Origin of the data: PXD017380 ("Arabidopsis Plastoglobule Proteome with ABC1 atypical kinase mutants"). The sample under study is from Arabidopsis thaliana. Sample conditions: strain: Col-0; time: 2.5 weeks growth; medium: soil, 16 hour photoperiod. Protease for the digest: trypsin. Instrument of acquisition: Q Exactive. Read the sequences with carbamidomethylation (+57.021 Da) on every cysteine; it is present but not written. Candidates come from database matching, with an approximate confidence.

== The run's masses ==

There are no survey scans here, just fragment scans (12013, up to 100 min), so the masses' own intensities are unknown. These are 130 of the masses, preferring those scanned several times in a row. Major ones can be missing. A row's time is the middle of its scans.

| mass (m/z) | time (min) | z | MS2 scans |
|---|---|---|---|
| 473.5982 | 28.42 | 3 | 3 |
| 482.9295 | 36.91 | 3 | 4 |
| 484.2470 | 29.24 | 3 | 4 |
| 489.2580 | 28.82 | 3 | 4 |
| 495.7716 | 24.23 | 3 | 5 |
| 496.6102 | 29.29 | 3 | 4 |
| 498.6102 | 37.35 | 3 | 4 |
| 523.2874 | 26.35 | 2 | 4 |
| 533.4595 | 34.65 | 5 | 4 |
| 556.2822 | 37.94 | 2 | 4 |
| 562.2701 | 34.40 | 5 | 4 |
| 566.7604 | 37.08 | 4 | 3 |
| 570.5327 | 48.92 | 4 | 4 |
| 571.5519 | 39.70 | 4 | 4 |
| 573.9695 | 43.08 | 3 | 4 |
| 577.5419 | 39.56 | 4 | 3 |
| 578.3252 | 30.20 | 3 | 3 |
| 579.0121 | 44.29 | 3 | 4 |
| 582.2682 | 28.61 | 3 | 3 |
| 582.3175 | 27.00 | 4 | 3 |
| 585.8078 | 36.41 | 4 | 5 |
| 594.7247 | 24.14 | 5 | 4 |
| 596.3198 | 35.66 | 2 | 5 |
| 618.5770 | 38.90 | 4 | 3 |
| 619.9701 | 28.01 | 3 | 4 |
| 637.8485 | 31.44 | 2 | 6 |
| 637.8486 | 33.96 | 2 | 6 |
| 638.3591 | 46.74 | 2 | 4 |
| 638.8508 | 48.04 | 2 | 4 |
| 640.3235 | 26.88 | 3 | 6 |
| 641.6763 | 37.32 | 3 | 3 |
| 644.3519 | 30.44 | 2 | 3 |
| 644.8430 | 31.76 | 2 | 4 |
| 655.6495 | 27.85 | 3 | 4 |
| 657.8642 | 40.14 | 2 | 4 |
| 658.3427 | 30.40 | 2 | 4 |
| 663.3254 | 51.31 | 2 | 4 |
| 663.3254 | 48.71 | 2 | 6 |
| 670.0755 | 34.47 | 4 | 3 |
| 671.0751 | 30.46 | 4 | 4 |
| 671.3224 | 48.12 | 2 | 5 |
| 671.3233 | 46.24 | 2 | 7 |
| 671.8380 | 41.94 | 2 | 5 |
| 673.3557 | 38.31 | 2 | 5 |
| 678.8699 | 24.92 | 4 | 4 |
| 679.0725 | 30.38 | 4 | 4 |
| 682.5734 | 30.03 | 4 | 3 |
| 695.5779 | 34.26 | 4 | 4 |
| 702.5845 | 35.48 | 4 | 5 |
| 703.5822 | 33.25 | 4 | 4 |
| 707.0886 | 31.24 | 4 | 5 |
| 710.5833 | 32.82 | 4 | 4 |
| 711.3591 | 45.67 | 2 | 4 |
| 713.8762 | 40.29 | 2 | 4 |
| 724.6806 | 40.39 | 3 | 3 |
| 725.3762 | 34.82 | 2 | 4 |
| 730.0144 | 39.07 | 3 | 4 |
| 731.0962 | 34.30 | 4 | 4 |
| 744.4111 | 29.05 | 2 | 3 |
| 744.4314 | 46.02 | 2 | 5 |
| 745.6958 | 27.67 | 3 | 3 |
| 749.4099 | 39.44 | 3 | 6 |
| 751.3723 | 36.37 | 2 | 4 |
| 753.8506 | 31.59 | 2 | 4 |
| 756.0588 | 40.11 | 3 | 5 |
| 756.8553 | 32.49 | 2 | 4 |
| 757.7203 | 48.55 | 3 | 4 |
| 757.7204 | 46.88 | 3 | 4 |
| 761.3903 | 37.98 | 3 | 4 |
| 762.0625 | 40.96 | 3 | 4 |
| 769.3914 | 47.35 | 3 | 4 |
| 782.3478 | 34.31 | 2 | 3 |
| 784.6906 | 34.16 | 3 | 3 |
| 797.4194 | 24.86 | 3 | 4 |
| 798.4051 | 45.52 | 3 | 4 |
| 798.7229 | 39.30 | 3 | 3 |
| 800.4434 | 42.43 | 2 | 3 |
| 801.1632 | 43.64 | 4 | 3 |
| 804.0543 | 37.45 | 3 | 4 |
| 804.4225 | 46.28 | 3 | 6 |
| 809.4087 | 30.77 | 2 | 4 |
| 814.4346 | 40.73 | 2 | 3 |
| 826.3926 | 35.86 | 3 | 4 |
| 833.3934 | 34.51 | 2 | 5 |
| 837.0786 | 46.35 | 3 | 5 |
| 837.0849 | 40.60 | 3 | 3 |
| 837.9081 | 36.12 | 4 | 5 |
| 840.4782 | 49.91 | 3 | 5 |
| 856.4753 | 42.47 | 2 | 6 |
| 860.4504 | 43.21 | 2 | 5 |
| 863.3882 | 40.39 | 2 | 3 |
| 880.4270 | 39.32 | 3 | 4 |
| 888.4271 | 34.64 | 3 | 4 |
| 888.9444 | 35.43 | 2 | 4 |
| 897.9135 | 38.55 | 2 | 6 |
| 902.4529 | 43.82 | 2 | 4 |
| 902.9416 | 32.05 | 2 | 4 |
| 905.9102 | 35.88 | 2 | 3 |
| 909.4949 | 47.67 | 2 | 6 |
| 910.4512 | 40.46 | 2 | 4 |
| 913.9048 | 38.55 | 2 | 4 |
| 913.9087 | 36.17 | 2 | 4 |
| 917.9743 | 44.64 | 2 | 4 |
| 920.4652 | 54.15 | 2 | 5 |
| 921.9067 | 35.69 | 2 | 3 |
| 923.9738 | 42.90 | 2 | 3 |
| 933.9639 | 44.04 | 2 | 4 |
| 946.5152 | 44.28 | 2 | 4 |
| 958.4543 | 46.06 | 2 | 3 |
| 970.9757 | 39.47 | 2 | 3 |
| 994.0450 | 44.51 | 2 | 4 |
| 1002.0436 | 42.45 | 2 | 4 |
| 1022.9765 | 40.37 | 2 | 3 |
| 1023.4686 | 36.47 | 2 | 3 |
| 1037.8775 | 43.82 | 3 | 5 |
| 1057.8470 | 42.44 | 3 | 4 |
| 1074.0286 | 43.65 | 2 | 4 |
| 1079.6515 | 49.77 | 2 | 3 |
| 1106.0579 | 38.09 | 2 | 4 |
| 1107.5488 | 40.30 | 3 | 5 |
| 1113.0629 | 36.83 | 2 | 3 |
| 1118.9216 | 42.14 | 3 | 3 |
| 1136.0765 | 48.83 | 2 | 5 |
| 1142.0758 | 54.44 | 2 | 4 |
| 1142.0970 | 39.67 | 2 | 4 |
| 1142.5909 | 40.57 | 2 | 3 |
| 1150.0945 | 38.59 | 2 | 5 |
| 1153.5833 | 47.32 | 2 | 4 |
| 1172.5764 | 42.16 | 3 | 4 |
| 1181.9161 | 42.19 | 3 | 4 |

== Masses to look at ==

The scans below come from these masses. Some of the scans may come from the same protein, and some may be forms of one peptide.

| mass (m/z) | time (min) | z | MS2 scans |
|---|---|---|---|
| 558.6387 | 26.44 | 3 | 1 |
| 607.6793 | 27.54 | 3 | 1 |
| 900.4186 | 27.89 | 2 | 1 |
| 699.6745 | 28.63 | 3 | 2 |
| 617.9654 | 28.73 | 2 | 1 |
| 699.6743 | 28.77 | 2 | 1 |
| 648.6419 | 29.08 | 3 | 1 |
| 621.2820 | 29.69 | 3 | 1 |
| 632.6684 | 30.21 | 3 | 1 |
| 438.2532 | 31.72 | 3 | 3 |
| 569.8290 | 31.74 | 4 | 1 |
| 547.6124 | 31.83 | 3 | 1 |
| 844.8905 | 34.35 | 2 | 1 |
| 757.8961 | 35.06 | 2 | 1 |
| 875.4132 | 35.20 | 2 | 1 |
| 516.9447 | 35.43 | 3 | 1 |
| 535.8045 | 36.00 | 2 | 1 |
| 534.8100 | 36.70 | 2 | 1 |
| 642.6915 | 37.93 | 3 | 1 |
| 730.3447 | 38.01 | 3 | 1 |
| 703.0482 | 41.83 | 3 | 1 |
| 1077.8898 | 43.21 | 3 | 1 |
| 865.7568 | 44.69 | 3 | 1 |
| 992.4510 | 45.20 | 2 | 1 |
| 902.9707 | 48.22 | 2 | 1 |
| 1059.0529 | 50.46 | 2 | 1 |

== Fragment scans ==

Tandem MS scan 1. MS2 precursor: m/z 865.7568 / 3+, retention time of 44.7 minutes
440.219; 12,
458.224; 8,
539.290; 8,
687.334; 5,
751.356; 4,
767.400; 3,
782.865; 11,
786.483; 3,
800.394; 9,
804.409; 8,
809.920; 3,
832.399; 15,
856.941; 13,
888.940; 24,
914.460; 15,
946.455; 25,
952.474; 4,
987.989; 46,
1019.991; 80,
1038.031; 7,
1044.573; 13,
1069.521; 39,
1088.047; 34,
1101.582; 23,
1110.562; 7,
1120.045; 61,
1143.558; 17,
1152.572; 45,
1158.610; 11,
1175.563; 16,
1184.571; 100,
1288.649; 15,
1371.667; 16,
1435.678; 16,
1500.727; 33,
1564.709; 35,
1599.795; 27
Fragment ions: [(1184.571, "y19++"), (1019.991, "y16++"), (1120.045, "y18++"), (987.989, "y16-CH4SO++"), (1152.572, "y19-CH4SO++"), (1069.521, "y17++"), (1564.709, "y12"), (1088.047, "y18-CH4SO++"), (1500.727, "y12-CH4SO"), (1599.795, "y13-CH4SO"), (946.455, "y15++"), (888.940, "y14++"), (1143.558, "b10-NH3"), (1435.678, "y11"), (1175.563, "y19-H2O++"), (914.460, "b8-H2O"), (832.399, "y13++"), (1288.649, "y10"), (1044.573, "y8"), (856.941, "y14-CH4SO++"), (440.219, "b4-H2O"), (782.865, "y12++"), (800.394, "y13-CH4SO++"), (458.224, "b4"), (539.290, "b5-H2O"), (687.334, "b6-NH3"), (786.483, "y6")]
Interpretation: NIETVFDLVEM[Oxidation]EDEERQELLK
Confidence in the match: almost certain, 99%

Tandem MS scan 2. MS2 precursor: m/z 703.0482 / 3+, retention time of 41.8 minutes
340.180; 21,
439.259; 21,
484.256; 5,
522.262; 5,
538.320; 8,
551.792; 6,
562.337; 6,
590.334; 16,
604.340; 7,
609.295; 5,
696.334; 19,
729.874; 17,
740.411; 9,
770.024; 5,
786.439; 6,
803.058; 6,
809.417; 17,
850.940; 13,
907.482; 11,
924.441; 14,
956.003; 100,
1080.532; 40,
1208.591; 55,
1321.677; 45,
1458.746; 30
Fragment ions: [(956.003, "y17++"), (1208.591, "y11"), (1321.677, "y12"), (1080.532, "y10"), (1458.746, "y13"), (439.259, "VPLE internal"), (696.334, "y6"), (809.417, "y7"), (729.874, "y13++"), (590.334, "PLEIH internal"), (924.441, "y8"), (850.940, "y15++"), (907.482, "y16++"), (786.439, "b7"), (609.295, "y5"), (522.262, "y4")]
Interpretation: PVPLEIHIQGVDISSFEAR
Confidence in the match: almost certain, 99%

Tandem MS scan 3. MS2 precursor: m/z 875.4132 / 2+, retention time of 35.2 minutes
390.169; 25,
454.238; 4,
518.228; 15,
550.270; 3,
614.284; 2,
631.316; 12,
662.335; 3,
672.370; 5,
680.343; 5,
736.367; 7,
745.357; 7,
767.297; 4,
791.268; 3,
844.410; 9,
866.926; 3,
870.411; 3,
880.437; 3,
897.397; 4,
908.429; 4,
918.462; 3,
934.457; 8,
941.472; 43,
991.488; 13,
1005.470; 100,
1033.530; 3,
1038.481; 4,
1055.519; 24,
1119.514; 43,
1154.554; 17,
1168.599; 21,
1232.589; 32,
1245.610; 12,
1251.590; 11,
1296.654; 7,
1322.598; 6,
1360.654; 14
Fragment ions: [(1005.470, "y9"), (941.472, "y9-CH4SO"), (1119.514, "y10"), (1232.589, "y11"), (390.169, "b3"), (1055.519, "y10-CH4SO"), (1168.599, "y11-CH4SO"), (518.228, "b4"), (1360.654, "y12"), (631.316, "b5"), (745.357, "b6"), (1296.654, "y12-CH4SO"), (736.367, "y6"), (672.370, "y6-CH4SO"), (908.429, "y8"), (550.270, "y4"), (614.284, "b5-NH3")]
Interpretation: M[Oxidation]ELQLNPGDSVM[Oxidation]DIR
Confidence in the match: almost certain, 99%

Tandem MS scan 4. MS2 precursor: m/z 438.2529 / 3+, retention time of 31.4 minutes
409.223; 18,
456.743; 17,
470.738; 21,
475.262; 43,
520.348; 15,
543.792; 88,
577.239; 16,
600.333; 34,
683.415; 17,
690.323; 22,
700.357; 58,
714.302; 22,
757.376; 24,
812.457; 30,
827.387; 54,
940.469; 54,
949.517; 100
Fragment ions: [(949.517, "y7"), (543.792, "y8++"), (940.469, "b7"), (475.262, "y7++"), (600.333, "y9++"), (812.457, "y6"), (470.738, "b7++"), (683.415, "y5"), (577.239, "HEYF internal"), (520.348, "y4")]
Interpretation: ILHHEYFLLK
Confidence in the match: almost certain, 99%

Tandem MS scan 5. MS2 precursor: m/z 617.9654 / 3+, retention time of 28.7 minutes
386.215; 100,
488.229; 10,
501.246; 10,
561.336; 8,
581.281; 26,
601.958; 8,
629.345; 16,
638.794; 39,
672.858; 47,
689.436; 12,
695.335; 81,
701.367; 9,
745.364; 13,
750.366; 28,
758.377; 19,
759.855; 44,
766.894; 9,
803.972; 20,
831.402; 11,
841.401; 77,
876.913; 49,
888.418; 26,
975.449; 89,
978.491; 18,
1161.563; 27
Fragment ions: [(386.215, "y3"), (975.449, "y9"), (695.335, "y13++"), (841.401, "y15++"), (876.913, "y16++"), (759.855, "y14++"), (638.794, "y12++"), (1161.563, "y11"), (581.281, "y11++"), (888.418, "y8"), (629.345, "y5"), (831.402, "y7"), (488.229, "y9++"), (501.246, "y4")]
Interpretation: VAYELDSVSGSDKDPNR
Confidence in the match: almost certain, 99%

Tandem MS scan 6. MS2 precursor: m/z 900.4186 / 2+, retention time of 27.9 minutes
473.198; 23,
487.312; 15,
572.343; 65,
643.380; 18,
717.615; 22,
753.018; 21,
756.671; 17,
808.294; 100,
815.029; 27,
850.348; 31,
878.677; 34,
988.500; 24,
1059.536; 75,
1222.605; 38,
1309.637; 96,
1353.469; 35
Fragment ions: [(1309.637, "y12"), (1059.536, "y10"), (572.343, "y5"), (1222.605, "y11"), (988.500, "y9"), (473.198, "b5-H2O"), (643.380, "y6")]
Interpretation: SSNTTSYAEESAPSQIK
Confidence in the match: highly likely, 90%

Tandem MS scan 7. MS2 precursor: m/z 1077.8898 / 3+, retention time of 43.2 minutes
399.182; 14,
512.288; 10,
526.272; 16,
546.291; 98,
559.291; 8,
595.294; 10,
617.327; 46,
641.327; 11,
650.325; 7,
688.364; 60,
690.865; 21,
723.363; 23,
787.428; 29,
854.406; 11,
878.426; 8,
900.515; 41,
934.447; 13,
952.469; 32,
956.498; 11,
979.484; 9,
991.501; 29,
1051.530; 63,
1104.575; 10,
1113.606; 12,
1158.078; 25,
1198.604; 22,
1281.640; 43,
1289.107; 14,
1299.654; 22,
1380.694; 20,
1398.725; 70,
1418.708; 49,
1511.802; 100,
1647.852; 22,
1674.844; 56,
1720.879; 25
Fragment ions: [(1511.802, "b13"), (546.291, "y6"), (1398.725, "b12"), (1051.530, "b9"), (688.364, "y8"), (1674.844, "b14"), (617.327, "y7"), (1281.640, "b11-H2O"), (900.515, "y10"), (952.469, "b8"), (787.428, "y9"), (1158.078, "b20-NH3++"), (1720.879, "y17"), (723.363, "b6"), (1299.654, "b11"), (1198.604, "b10"), (690.865, "b12-H2O++"), (1380.694, "b12-H2O"), (526.272, "b9++"), (399.182, "b3"), (934.447, "b8-H2O"), (641.327, "b11-H2O++"), (595.294, "b5"), (650.325, "b11++")]
Interpretation: HFNPVQTQVFTVLYNTNDNVLVAAPTGSGK
Confidence in the match: almost certain, 99%

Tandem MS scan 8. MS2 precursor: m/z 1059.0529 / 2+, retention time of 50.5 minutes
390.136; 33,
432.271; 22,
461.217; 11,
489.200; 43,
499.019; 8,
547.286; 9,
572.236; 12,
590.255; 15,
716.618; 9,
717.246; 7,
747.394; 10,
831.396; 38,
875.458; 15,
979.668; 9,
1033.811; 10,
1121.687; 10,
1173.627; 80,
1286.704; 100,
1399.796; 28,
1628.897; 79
Fragment ions: [(1286.704, "y12"), (1173.627, "y11"), (1628.897, "y15"), (489.200, "b4"), (831.396, "b7"), (390.136, "b3"), (1399.796, "y13"), (875.458, "y8"), (590.255, "b5"), (572.236, "b5-H2O"), (747.394, "y7"), (547.286, "y5")]
Interpretation: [Acetyl]-AM[Oxidation]EVTQLLINAQSIDGTVR
Confidence in the match: almost certain, 99%

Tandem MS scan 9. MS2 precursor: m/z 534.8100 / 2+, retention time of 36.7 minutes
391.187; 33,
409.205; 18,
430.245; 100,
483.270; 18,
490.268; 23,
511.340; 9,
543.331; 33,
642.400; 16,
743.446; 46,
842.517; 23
Fragment ions: [(430.245, "y3"), (743.446, "y6"), (543.331, "y4"), (842.517, "y7"), (409.205, "b4-H2O"), (642.400, "y5")]
Interpretation: EPVTVIPWK
Confidence in the match: almost certain, 99%

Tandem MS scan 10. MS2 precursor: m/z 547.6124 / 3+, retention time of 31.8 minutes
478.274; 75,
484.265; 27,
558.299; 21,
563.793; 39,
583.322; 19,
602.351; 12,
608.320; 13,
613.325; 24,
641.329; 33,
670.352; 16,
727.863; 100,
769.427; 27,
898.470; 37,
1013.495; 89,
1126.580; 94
Fragment ions: [(727.863, "y12++"), (1126.580, "y9"), (1013.495, "y8"), (478.274, "y4"), (563.793, "y9++"), (898.470, "y7"), (641.329, "y5"), (769.427, "y6"), (613.325, "y10++"), (670.352, "y11++")]
Interpretation: SVDNVLDEKYPAYK
Confidence in the match: almost certain, 99%

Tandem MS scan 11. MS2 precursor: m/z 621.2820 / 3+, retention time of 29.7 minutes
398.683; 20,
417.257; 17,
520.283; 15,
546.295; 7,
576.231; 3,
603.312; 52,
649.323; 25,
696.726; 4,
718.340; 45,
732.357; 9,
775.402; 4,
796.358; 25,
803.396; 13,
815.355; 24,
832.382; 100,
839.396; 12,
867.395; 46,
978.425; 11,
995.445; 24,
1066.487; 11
Fragment ions: [(832.382, "y7"), (603.312, "y5"), (867.395, "b7"), (718.340, "y6"), (796.358, "b6"), (649.323, "b5"), (815.355, "y7-NH3"), (995.445, "y8"), (398.683, "b6++"), (520.283, "b4"), (803.396, "b7-CH4SO"), (839.396, "a7"), (1066.487, "y9"), (978.425, "y8-NH3"), (732.357, "b6-CH4SO"), (546.295, "y4")]
Interpretation: KYEVEM[Oxidation]AYNDGELER
Confidence in the match: almost certain, 99%

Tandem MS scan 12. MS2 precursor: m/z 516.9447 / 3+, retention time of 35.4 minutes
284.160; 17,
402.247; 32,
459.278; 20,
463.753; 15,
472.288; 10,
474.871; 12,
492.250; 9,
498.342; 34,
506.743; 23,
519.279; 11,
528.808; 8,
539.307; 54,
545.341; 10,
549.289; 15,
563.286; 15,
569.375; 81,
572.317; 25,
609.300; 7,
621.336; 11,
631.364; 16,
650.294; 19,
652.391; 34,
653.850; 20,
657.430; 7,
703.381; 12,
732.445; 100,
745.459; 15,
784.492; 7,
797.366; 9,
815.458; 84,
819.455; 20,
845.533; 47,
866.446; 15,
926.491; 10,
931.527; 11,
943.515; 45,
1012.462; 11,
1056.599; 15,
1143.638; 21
Fragment ions: [(815.458, "y7"), (539.307, "y5"), (943.515, "y8"), (652.391, "y6"), (402.247, "y4"), (572.317, "y10++"), (1143.638, "y10"), (653.850, "y11++"), (1056.599, "y9"), (926.491, "y8-NH3"), (492.250, "YSLQ internal"), (528.808, "y9++")]
Interpretation: IEYSLQYIHGIGR
Confidence in the match: almost certain, 99%

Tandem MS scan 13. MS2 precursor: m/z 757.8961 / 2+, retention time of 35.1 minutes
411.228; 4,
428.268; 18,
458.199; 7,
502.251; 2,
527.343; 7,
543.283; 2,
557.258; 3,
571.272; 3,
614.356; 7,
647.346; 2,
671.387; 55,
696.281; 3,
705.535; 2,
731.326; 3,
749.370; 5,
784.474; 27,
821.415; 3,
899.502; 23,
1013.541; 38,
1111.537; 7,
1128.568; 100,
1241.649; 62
Fragment ions: [(1128.568, "y11"), (1241.649, "y12"), (671.387, "y7"), (1013.541, "y10"), (784.474, "y8"), (899.502, "y9"), (428.268, "y4"), (614.356, "y6"), (1111.537, "y11-NH3"), (749.370, "precursor-NH3++"), (411.228, "y4-NH3"), (731.326, "b7"), (502.251, "b5")]
Interpretation: SSVLDNDIGSVGPVR
Confidence in the match: almost certain, 99%

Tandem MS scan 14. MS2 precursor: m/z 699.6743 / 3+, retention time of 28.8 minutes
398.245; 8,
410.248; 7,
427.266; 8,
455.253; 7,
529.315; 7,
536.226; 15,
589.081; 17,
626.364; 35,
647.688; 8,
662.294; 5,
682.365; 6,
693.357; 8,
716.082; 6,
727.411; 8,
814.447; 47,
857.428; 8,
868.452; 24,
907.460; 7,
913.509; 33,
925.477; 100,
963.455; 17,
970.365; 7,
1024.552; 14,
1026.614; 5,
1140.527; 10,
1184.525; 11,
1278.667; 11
Fragment ions: [(814.447, "y8"), (626.364, "y6"), (913.509, "y9"), (727.411, "y7"), (970.365, "b9"), (529.315, "y5"), (1026.614, "y10")]
Interpretation: THPDNGSM[Oxidation]NTLVSTPPGSLR
Confidence in the match: highly likely, 90%

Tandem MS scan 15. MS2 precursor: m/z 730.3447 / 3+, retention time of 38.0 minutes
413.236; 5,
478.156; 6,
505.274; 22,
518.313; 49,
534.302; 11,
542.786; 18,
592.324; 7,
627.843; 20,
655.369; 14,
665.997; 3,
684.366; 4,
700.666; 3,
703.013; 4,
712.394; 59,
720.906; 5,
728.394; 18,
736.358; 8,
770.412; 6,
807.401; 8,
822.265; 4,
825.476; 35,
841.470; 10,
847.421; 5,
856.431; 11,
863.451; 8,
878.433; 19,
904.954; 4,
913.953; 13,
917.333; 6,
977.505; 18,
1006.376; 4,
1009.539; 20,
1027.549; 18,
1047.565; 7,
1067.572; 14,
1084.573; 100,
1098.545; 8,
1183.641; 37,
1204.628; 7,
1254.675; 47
Fragment ions: no assignments
Interpretation: unidentified

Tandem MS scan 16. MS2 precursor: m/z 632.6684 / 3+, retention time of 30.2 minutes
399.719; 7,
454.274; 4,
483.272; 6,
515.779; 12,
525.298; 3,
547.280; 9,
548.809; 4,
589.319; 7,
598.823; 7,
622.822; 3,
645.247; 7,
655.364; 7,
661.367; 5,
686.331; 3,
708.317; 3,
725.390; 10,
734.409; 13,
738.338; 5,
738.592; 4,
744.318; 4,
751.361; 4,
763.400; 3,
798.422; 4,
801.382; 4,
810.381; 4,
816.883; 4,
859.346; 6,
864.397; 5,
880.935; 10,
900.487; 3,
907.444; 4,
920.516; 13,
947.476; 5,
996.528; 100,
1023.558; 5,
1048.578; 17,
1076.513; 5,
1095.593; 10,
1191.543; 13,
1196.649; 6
Fragment ions: [(996.528, "y9"), (734.409, "y14++"), (1095.593, "y10"), (725.390, "y14-H2O++"), (598.823, "y11++"), (655.364, "y12++"), (399.719, "y7++"), (1196.649, "y11"), (661.367, "y6"), (798.422, "y7"), (900.487, "b9")]
Interpretation: EAEVGTLTVPTHSSQIAR
Confidence in the match: highly likely, 90%

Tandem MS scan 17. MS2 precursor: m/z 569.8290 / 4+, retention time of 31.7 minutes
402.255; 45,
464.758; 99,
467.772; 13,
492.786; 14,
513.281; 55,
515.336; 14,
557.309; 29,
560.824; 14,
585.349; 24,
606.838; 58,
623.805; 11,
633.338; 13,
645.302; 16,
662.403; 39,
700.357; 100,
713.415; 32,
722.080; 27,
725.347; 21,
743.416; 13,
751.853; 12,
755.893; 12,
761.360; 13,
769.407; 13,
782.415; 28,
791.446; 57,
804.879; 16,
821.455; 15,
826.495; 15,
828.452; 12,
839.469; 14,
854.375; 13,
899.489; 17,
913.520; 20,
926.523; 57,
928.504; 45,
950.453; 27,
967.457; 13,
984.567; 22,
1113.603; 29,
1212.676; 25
Fragment ions: no assignments
Interpretation: no confident match

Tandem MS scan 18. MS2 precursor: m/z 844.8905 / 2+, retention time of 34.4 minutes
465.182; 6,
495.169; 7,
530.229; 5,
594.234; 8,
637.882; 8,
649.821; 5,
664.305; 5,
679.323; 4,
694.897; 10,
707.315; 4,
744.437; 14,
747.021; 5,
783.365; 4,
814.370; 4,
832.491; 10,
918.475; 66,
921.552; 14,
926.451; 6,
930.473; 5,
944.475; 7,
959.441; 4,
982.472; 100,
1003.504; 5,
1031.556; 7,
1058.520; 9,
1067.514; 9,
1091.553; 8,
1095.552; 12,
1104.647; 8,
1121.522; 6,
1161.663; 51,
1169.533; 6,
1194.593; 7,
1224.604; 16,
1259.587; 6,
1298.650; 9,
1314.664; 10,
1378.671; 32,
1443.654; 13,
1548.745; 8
Fragment ions: [(982.472, "y8"), (918.475, "y8-CH4SO"), (1224.604, "y10"), (1095.552, "y9"), (594.234, "b5"), (1031.556, "y9-CH4SO"), (465.182, "b4"), (679.323, "a6"), (707.315, "b6"), (814.370, "y6")]
Interpretation: VMAM[Dioxidation]EIPAM[Oxidation]LYDTR
Confidence in the match: less likely, 30%
Alternative assignments: VM[Dioxidation]AMEIPAM[Oxidation]LYDTR [less likely, 10%]
Localization is not certain.

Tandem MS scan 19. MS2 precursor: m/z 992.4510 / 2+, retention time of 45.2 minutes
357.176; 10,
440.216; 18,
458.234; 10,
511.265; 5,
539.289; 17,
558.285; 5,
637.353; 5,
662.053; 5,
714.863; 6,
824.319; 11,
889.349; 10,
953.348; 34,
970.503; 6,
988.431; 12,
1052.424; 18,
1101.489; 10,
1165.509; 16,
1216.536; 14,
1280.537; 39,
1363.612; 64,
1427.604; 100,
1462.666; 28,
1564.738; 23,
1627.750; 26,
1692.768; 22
Fragment ions: [(1427.604, "y11"), (1363.612, "y11-CH4SO"), (1280.537, "y10"), (953.348, "y7"), (1462.666, "y12-CH4SO"), (1692.768, "y14-CH4SO"), (440.216, "b4-H2O"), (1052.424, "y8"), (539.289, "b5-H2O"), (1165.509, "y9"), (1216.536, "y10-CH4SO"), (988.431, "y8-CH4SO"), (824.319, "y6"), (357.176, "b3")]
Interpretation: NIETVFDLVEM[Oxidation]EDEER
Confidence in the match: highly likely, 90%

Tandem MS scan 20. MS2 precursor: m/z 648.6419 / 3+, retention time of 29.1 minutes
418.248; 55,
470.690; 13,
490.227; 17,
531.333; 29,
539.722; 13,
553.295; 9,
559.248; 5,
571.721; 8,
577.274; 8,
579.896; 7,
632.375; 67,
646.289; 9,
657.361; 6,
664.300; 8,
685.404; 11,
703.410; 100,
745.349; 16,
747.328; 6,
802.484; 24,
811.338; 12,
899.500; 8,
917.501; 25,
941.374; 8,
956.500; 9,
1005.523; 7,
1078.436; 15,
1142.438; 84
Fragment ions: [(703.410, "y7"), (1142.438, "b10"), (632.375, "y6"), (418.248, "y4"), (531.333, "y5"), (917.501, "y9"), (802.484, "y8"), (490.227, "b4"), (1078.436, "b10-CH4SO"), (470.690, "b8++"), (811.338, "b7"), (685.404, "y7-H2O"), (646.289, "b6-H2O"), (899.500, "y9-H2O"), (664.300, "b6"), (571.721, "b10++"), (577.274, "b5"), (559.248, "b5-H2O")]
Interpretation: KDM[Oxidation]VSSM[Oxidation]ESDVATIGSVR
Confidence in the match: almost certain, 99%

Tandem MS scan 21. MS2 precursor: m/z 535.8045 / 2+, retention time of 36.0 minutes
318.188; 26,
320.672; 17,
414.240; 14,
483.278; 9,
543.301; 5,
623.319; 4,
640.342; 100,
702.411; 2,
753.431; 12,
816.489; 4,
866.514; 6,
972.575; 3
Fragment ions: [(640.342, "y6"), (320.672, "y6++"), (414.240, "y4"), (753.431, "y7"), (866.514, "y8"), (623.319, "y6-NH3")]
Interpretation: GFLLPEAPAR
Confidence in the match: highly likely, 90%

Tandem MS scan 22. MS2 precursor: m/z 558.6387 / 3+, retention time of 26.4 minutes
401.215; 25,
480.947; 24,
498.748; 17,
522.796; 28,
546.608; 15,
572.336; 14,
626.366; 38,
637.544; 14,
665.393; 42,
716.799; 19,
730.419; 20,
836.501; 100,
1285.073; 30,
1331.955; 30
Fragment ions: [(836.501, "y7"), (665.393, "y12++"), (626.366, "y5"), (522.796, "y9++"), (401.215, "y3"), (572.336, "y10++")]
Interpretation: DTQSVVHAPLPKPER
Confidence in the match: highly likely, 90%

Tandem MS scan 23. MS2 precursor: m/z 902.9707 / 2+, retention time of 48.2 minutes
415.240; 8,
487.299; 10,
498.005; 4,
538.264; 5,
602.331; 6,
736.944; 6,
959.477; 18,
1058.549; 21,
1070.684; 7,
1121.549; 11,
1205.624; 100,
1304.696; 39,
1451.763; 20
Fragment ions: [(1205.624, "y11"), (1304.696, "y12"), (1058.549, "y10"), (1451.763, "y13"), (959.477, "y9"), (487.299, "y5"), (602.331, "y6")]
Interpretation: NAPAFVFVDEIDAIAGR
Confidence in the match: highly likely, 90%

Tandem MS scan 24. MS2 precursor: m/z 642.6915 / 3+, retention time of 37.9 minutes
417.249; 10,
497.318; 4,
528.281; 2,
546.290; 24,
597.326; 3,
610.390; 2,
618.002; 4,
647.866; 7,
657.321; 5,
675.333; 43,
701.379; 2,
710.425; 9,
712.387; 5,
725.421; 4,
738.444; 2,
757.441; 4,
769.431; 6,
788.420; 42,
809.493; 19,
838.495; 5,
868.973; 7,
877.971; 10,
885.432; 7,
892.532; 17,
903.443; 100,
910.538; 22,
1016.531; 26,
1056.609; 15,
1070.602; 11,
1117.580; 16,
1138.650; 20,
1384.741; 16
Fragment ions: [(903.443, "y7"), (675.333, "y5"), (788.420, "y6"), (1016.531, "y8"), (546.290, "y4"), (910.538, "b9"), (1138.650, "b11"), (809.493, "b8"), (892.532, "b9-H2O"), (1384.741, "y12"), (1117.580, "y9"), (417.249, "y3"), (710.425, "b7"), (885.432, "y7-H2O"), (868.973, "y15-NH3++"), (657.321, "y5-H2O"), (597.326, "PAVTID internal"), (528.281, "y4-H2O")]
Interpretation: ATQLKPAVTIDLEELER
Confidence in the match: almost certain, 99%

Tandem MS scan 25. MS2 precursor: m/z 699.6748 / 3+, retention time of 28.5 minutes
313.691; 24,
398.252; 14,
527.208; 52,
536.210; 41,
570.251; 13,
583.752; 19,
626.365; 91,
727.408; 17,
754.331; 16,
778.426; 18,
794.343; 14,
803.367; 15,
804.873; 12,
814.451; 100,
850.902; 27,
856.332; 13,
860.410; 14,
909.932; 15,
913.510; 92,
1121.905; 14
Same precursor as scan 14 and at about the same time. Shared peaks include that scan's y6, y7, y8 and y9.
Fragment ions: [(814.451, "y8"), (913.510, "y9"), (626.365, "y6"), (527.208, "b10-H2O++"), (536.210, "b10++"), (313.691, "y6++"), (583.752, "b11-H2O++"), (727.408, "y7"), (856.332, "b8")]
Interpretation: THPDNGSM[Oxidation]NTLVSTPPGSLR
Confidence in the match: highly likely, 90%

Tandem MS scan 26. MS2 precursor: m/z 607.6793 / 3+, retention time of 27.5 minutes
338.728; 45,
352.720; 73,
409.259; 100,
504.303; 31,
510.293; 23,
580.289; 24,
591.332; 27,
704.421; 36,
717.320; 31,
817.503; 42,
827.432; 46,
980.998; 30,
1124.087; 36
Fragment ions: [(409.259, "b7++"), (352.720, "b6++"), (827.432, "y9-CH4SO"), (817.503, "b7"), (704.421, "b6"), (504.303, "b4"), (591.332, "b5")]
Interpretation: RPIHSILIANNGM[Oxidation]AAVK
Confidence in the match: highly likely, 90%

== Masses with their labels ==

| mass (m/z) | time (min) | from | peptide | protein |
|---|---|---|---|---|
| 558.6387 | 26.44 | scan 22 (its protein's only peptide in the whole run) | DTQSVVHAPLPKPER | Poly [ADP-ribose] polymerase (A0A7G2EWU6) (rests on one peptide) |
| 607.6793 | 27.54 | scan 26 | RPIHSILIANNGM[Oxidation]AAVK | ACC1 |
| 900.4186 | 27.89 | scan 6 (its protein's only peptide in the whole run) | SSNTTSYAEESAPSQIK | NUP214 (rests on one peptide) |
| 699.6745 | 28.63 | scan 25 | THPDNGSM[Oxidation]NTLVSTPPGSLR | NUP1 |
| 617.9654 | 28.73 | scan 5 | VAYELDSVSGSDKDPNR | CHUP1 |
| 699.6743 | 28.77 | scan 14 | THPDNGSM[Oxidation]NTLVSTPPGSLR | NUP1 |
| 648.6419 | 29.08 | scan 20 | KDM[Oxidation]VSSM[Oxidation]ESDVATIGSVR | ARC6 |
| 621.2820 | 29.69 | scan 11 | KYEVEM[Oxidation]AYNDGELER | CHUP1 |
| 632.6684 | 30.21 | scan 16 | EAEVGTLTVPTHSSQIAR | Nucleoporin-like protein (F4K465) |
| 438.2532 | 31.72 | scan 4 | ILHHEYFLLK | BRR2A |
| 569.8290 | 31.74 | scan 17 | not assigned | - |
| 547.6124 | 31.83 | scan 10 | SVDNVLDEKYPAYK | CHUP1 |
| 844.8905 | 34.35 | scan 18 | VMAM[Dioxidation]EIPAM[Oxidation]LYDTR (only a guess) | ARC6, if the peptide is right |
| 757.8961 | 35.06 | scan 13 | SSVLDNDIGSVGPVR | NUP1 |
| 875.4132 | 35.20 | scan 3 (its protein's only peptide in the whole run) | M[Oxidation]ELQLNPGDSVM[Oxidation]DIR | FMT (rests on one peptide) |
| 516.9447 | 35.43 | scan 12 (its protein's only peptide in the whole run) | IEYSLQYIHGIGR | RPS13 (rests on one peptide) |
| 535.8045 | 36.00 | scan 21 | GFLLPEAPAR | MDAR4 |
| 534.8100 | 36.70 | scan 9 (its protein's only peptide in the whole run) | EPVTVIPWK | PHT4;4 (rests on one peptide) |
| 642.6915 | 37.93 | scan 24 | ATQLKPAVTIDLEELER | MDAR4 |
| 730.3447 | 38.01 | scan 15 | not assigned | - |
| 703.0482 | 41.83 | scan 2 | PVPLEIHIQGVDISSFEAR | BRR2A |
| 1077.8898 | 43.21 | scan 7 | HFNPVQTQVFTVLYNTNDNVLVAAPTGSGK | BRR2A |
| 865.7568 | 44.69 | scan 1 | NIETVFDLVEM[Oxidation]EDEERQELLK | BRR2A |
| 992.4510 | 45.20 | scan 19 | NIETVFDLVEM[Oxidation]EDEER | BRR2A |
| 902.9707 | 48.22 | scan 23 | NAPAFVFVDEIDAIAGR | FTSH12 |
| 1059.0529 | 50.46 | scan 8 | [Acetyl]-AM[Oxidation]EVTQLLINAQSIDGTVR | KPNB1 |

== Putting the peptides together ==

- Scans 1, 2, 4, 7 and 19: 5 peptides of DExH-box ATP-dependent RNA helicase DExH12 (BRR2A, Q9SYP1). These scans cover residues 1257-1266, 1350-1379, 1545-1563 and 2008-2028 of its 2171 residues.
- Scans 5, 10 and 11: 3 peptides of Protein CHUP1, chloroplastic (CHUP1, Q9LI74). These scans cover residues 119-133, 549-562 and 930-946 of its 1004 residues.
- Scans 13, 14 and 25: 2 peptides of Nuclear pore complex protein NUP1 (NUP1, Q9CAF4). These scans cover residues 202-221 and 351-365 of its 1309 residues.
- Scans 21 and 24: 2 peptides of Monodehydroascorbate reductase 4, peroxisomal (MDAR4, Q9LK94). These scans cover residues 52-61 and 403-419 of its 488 residues.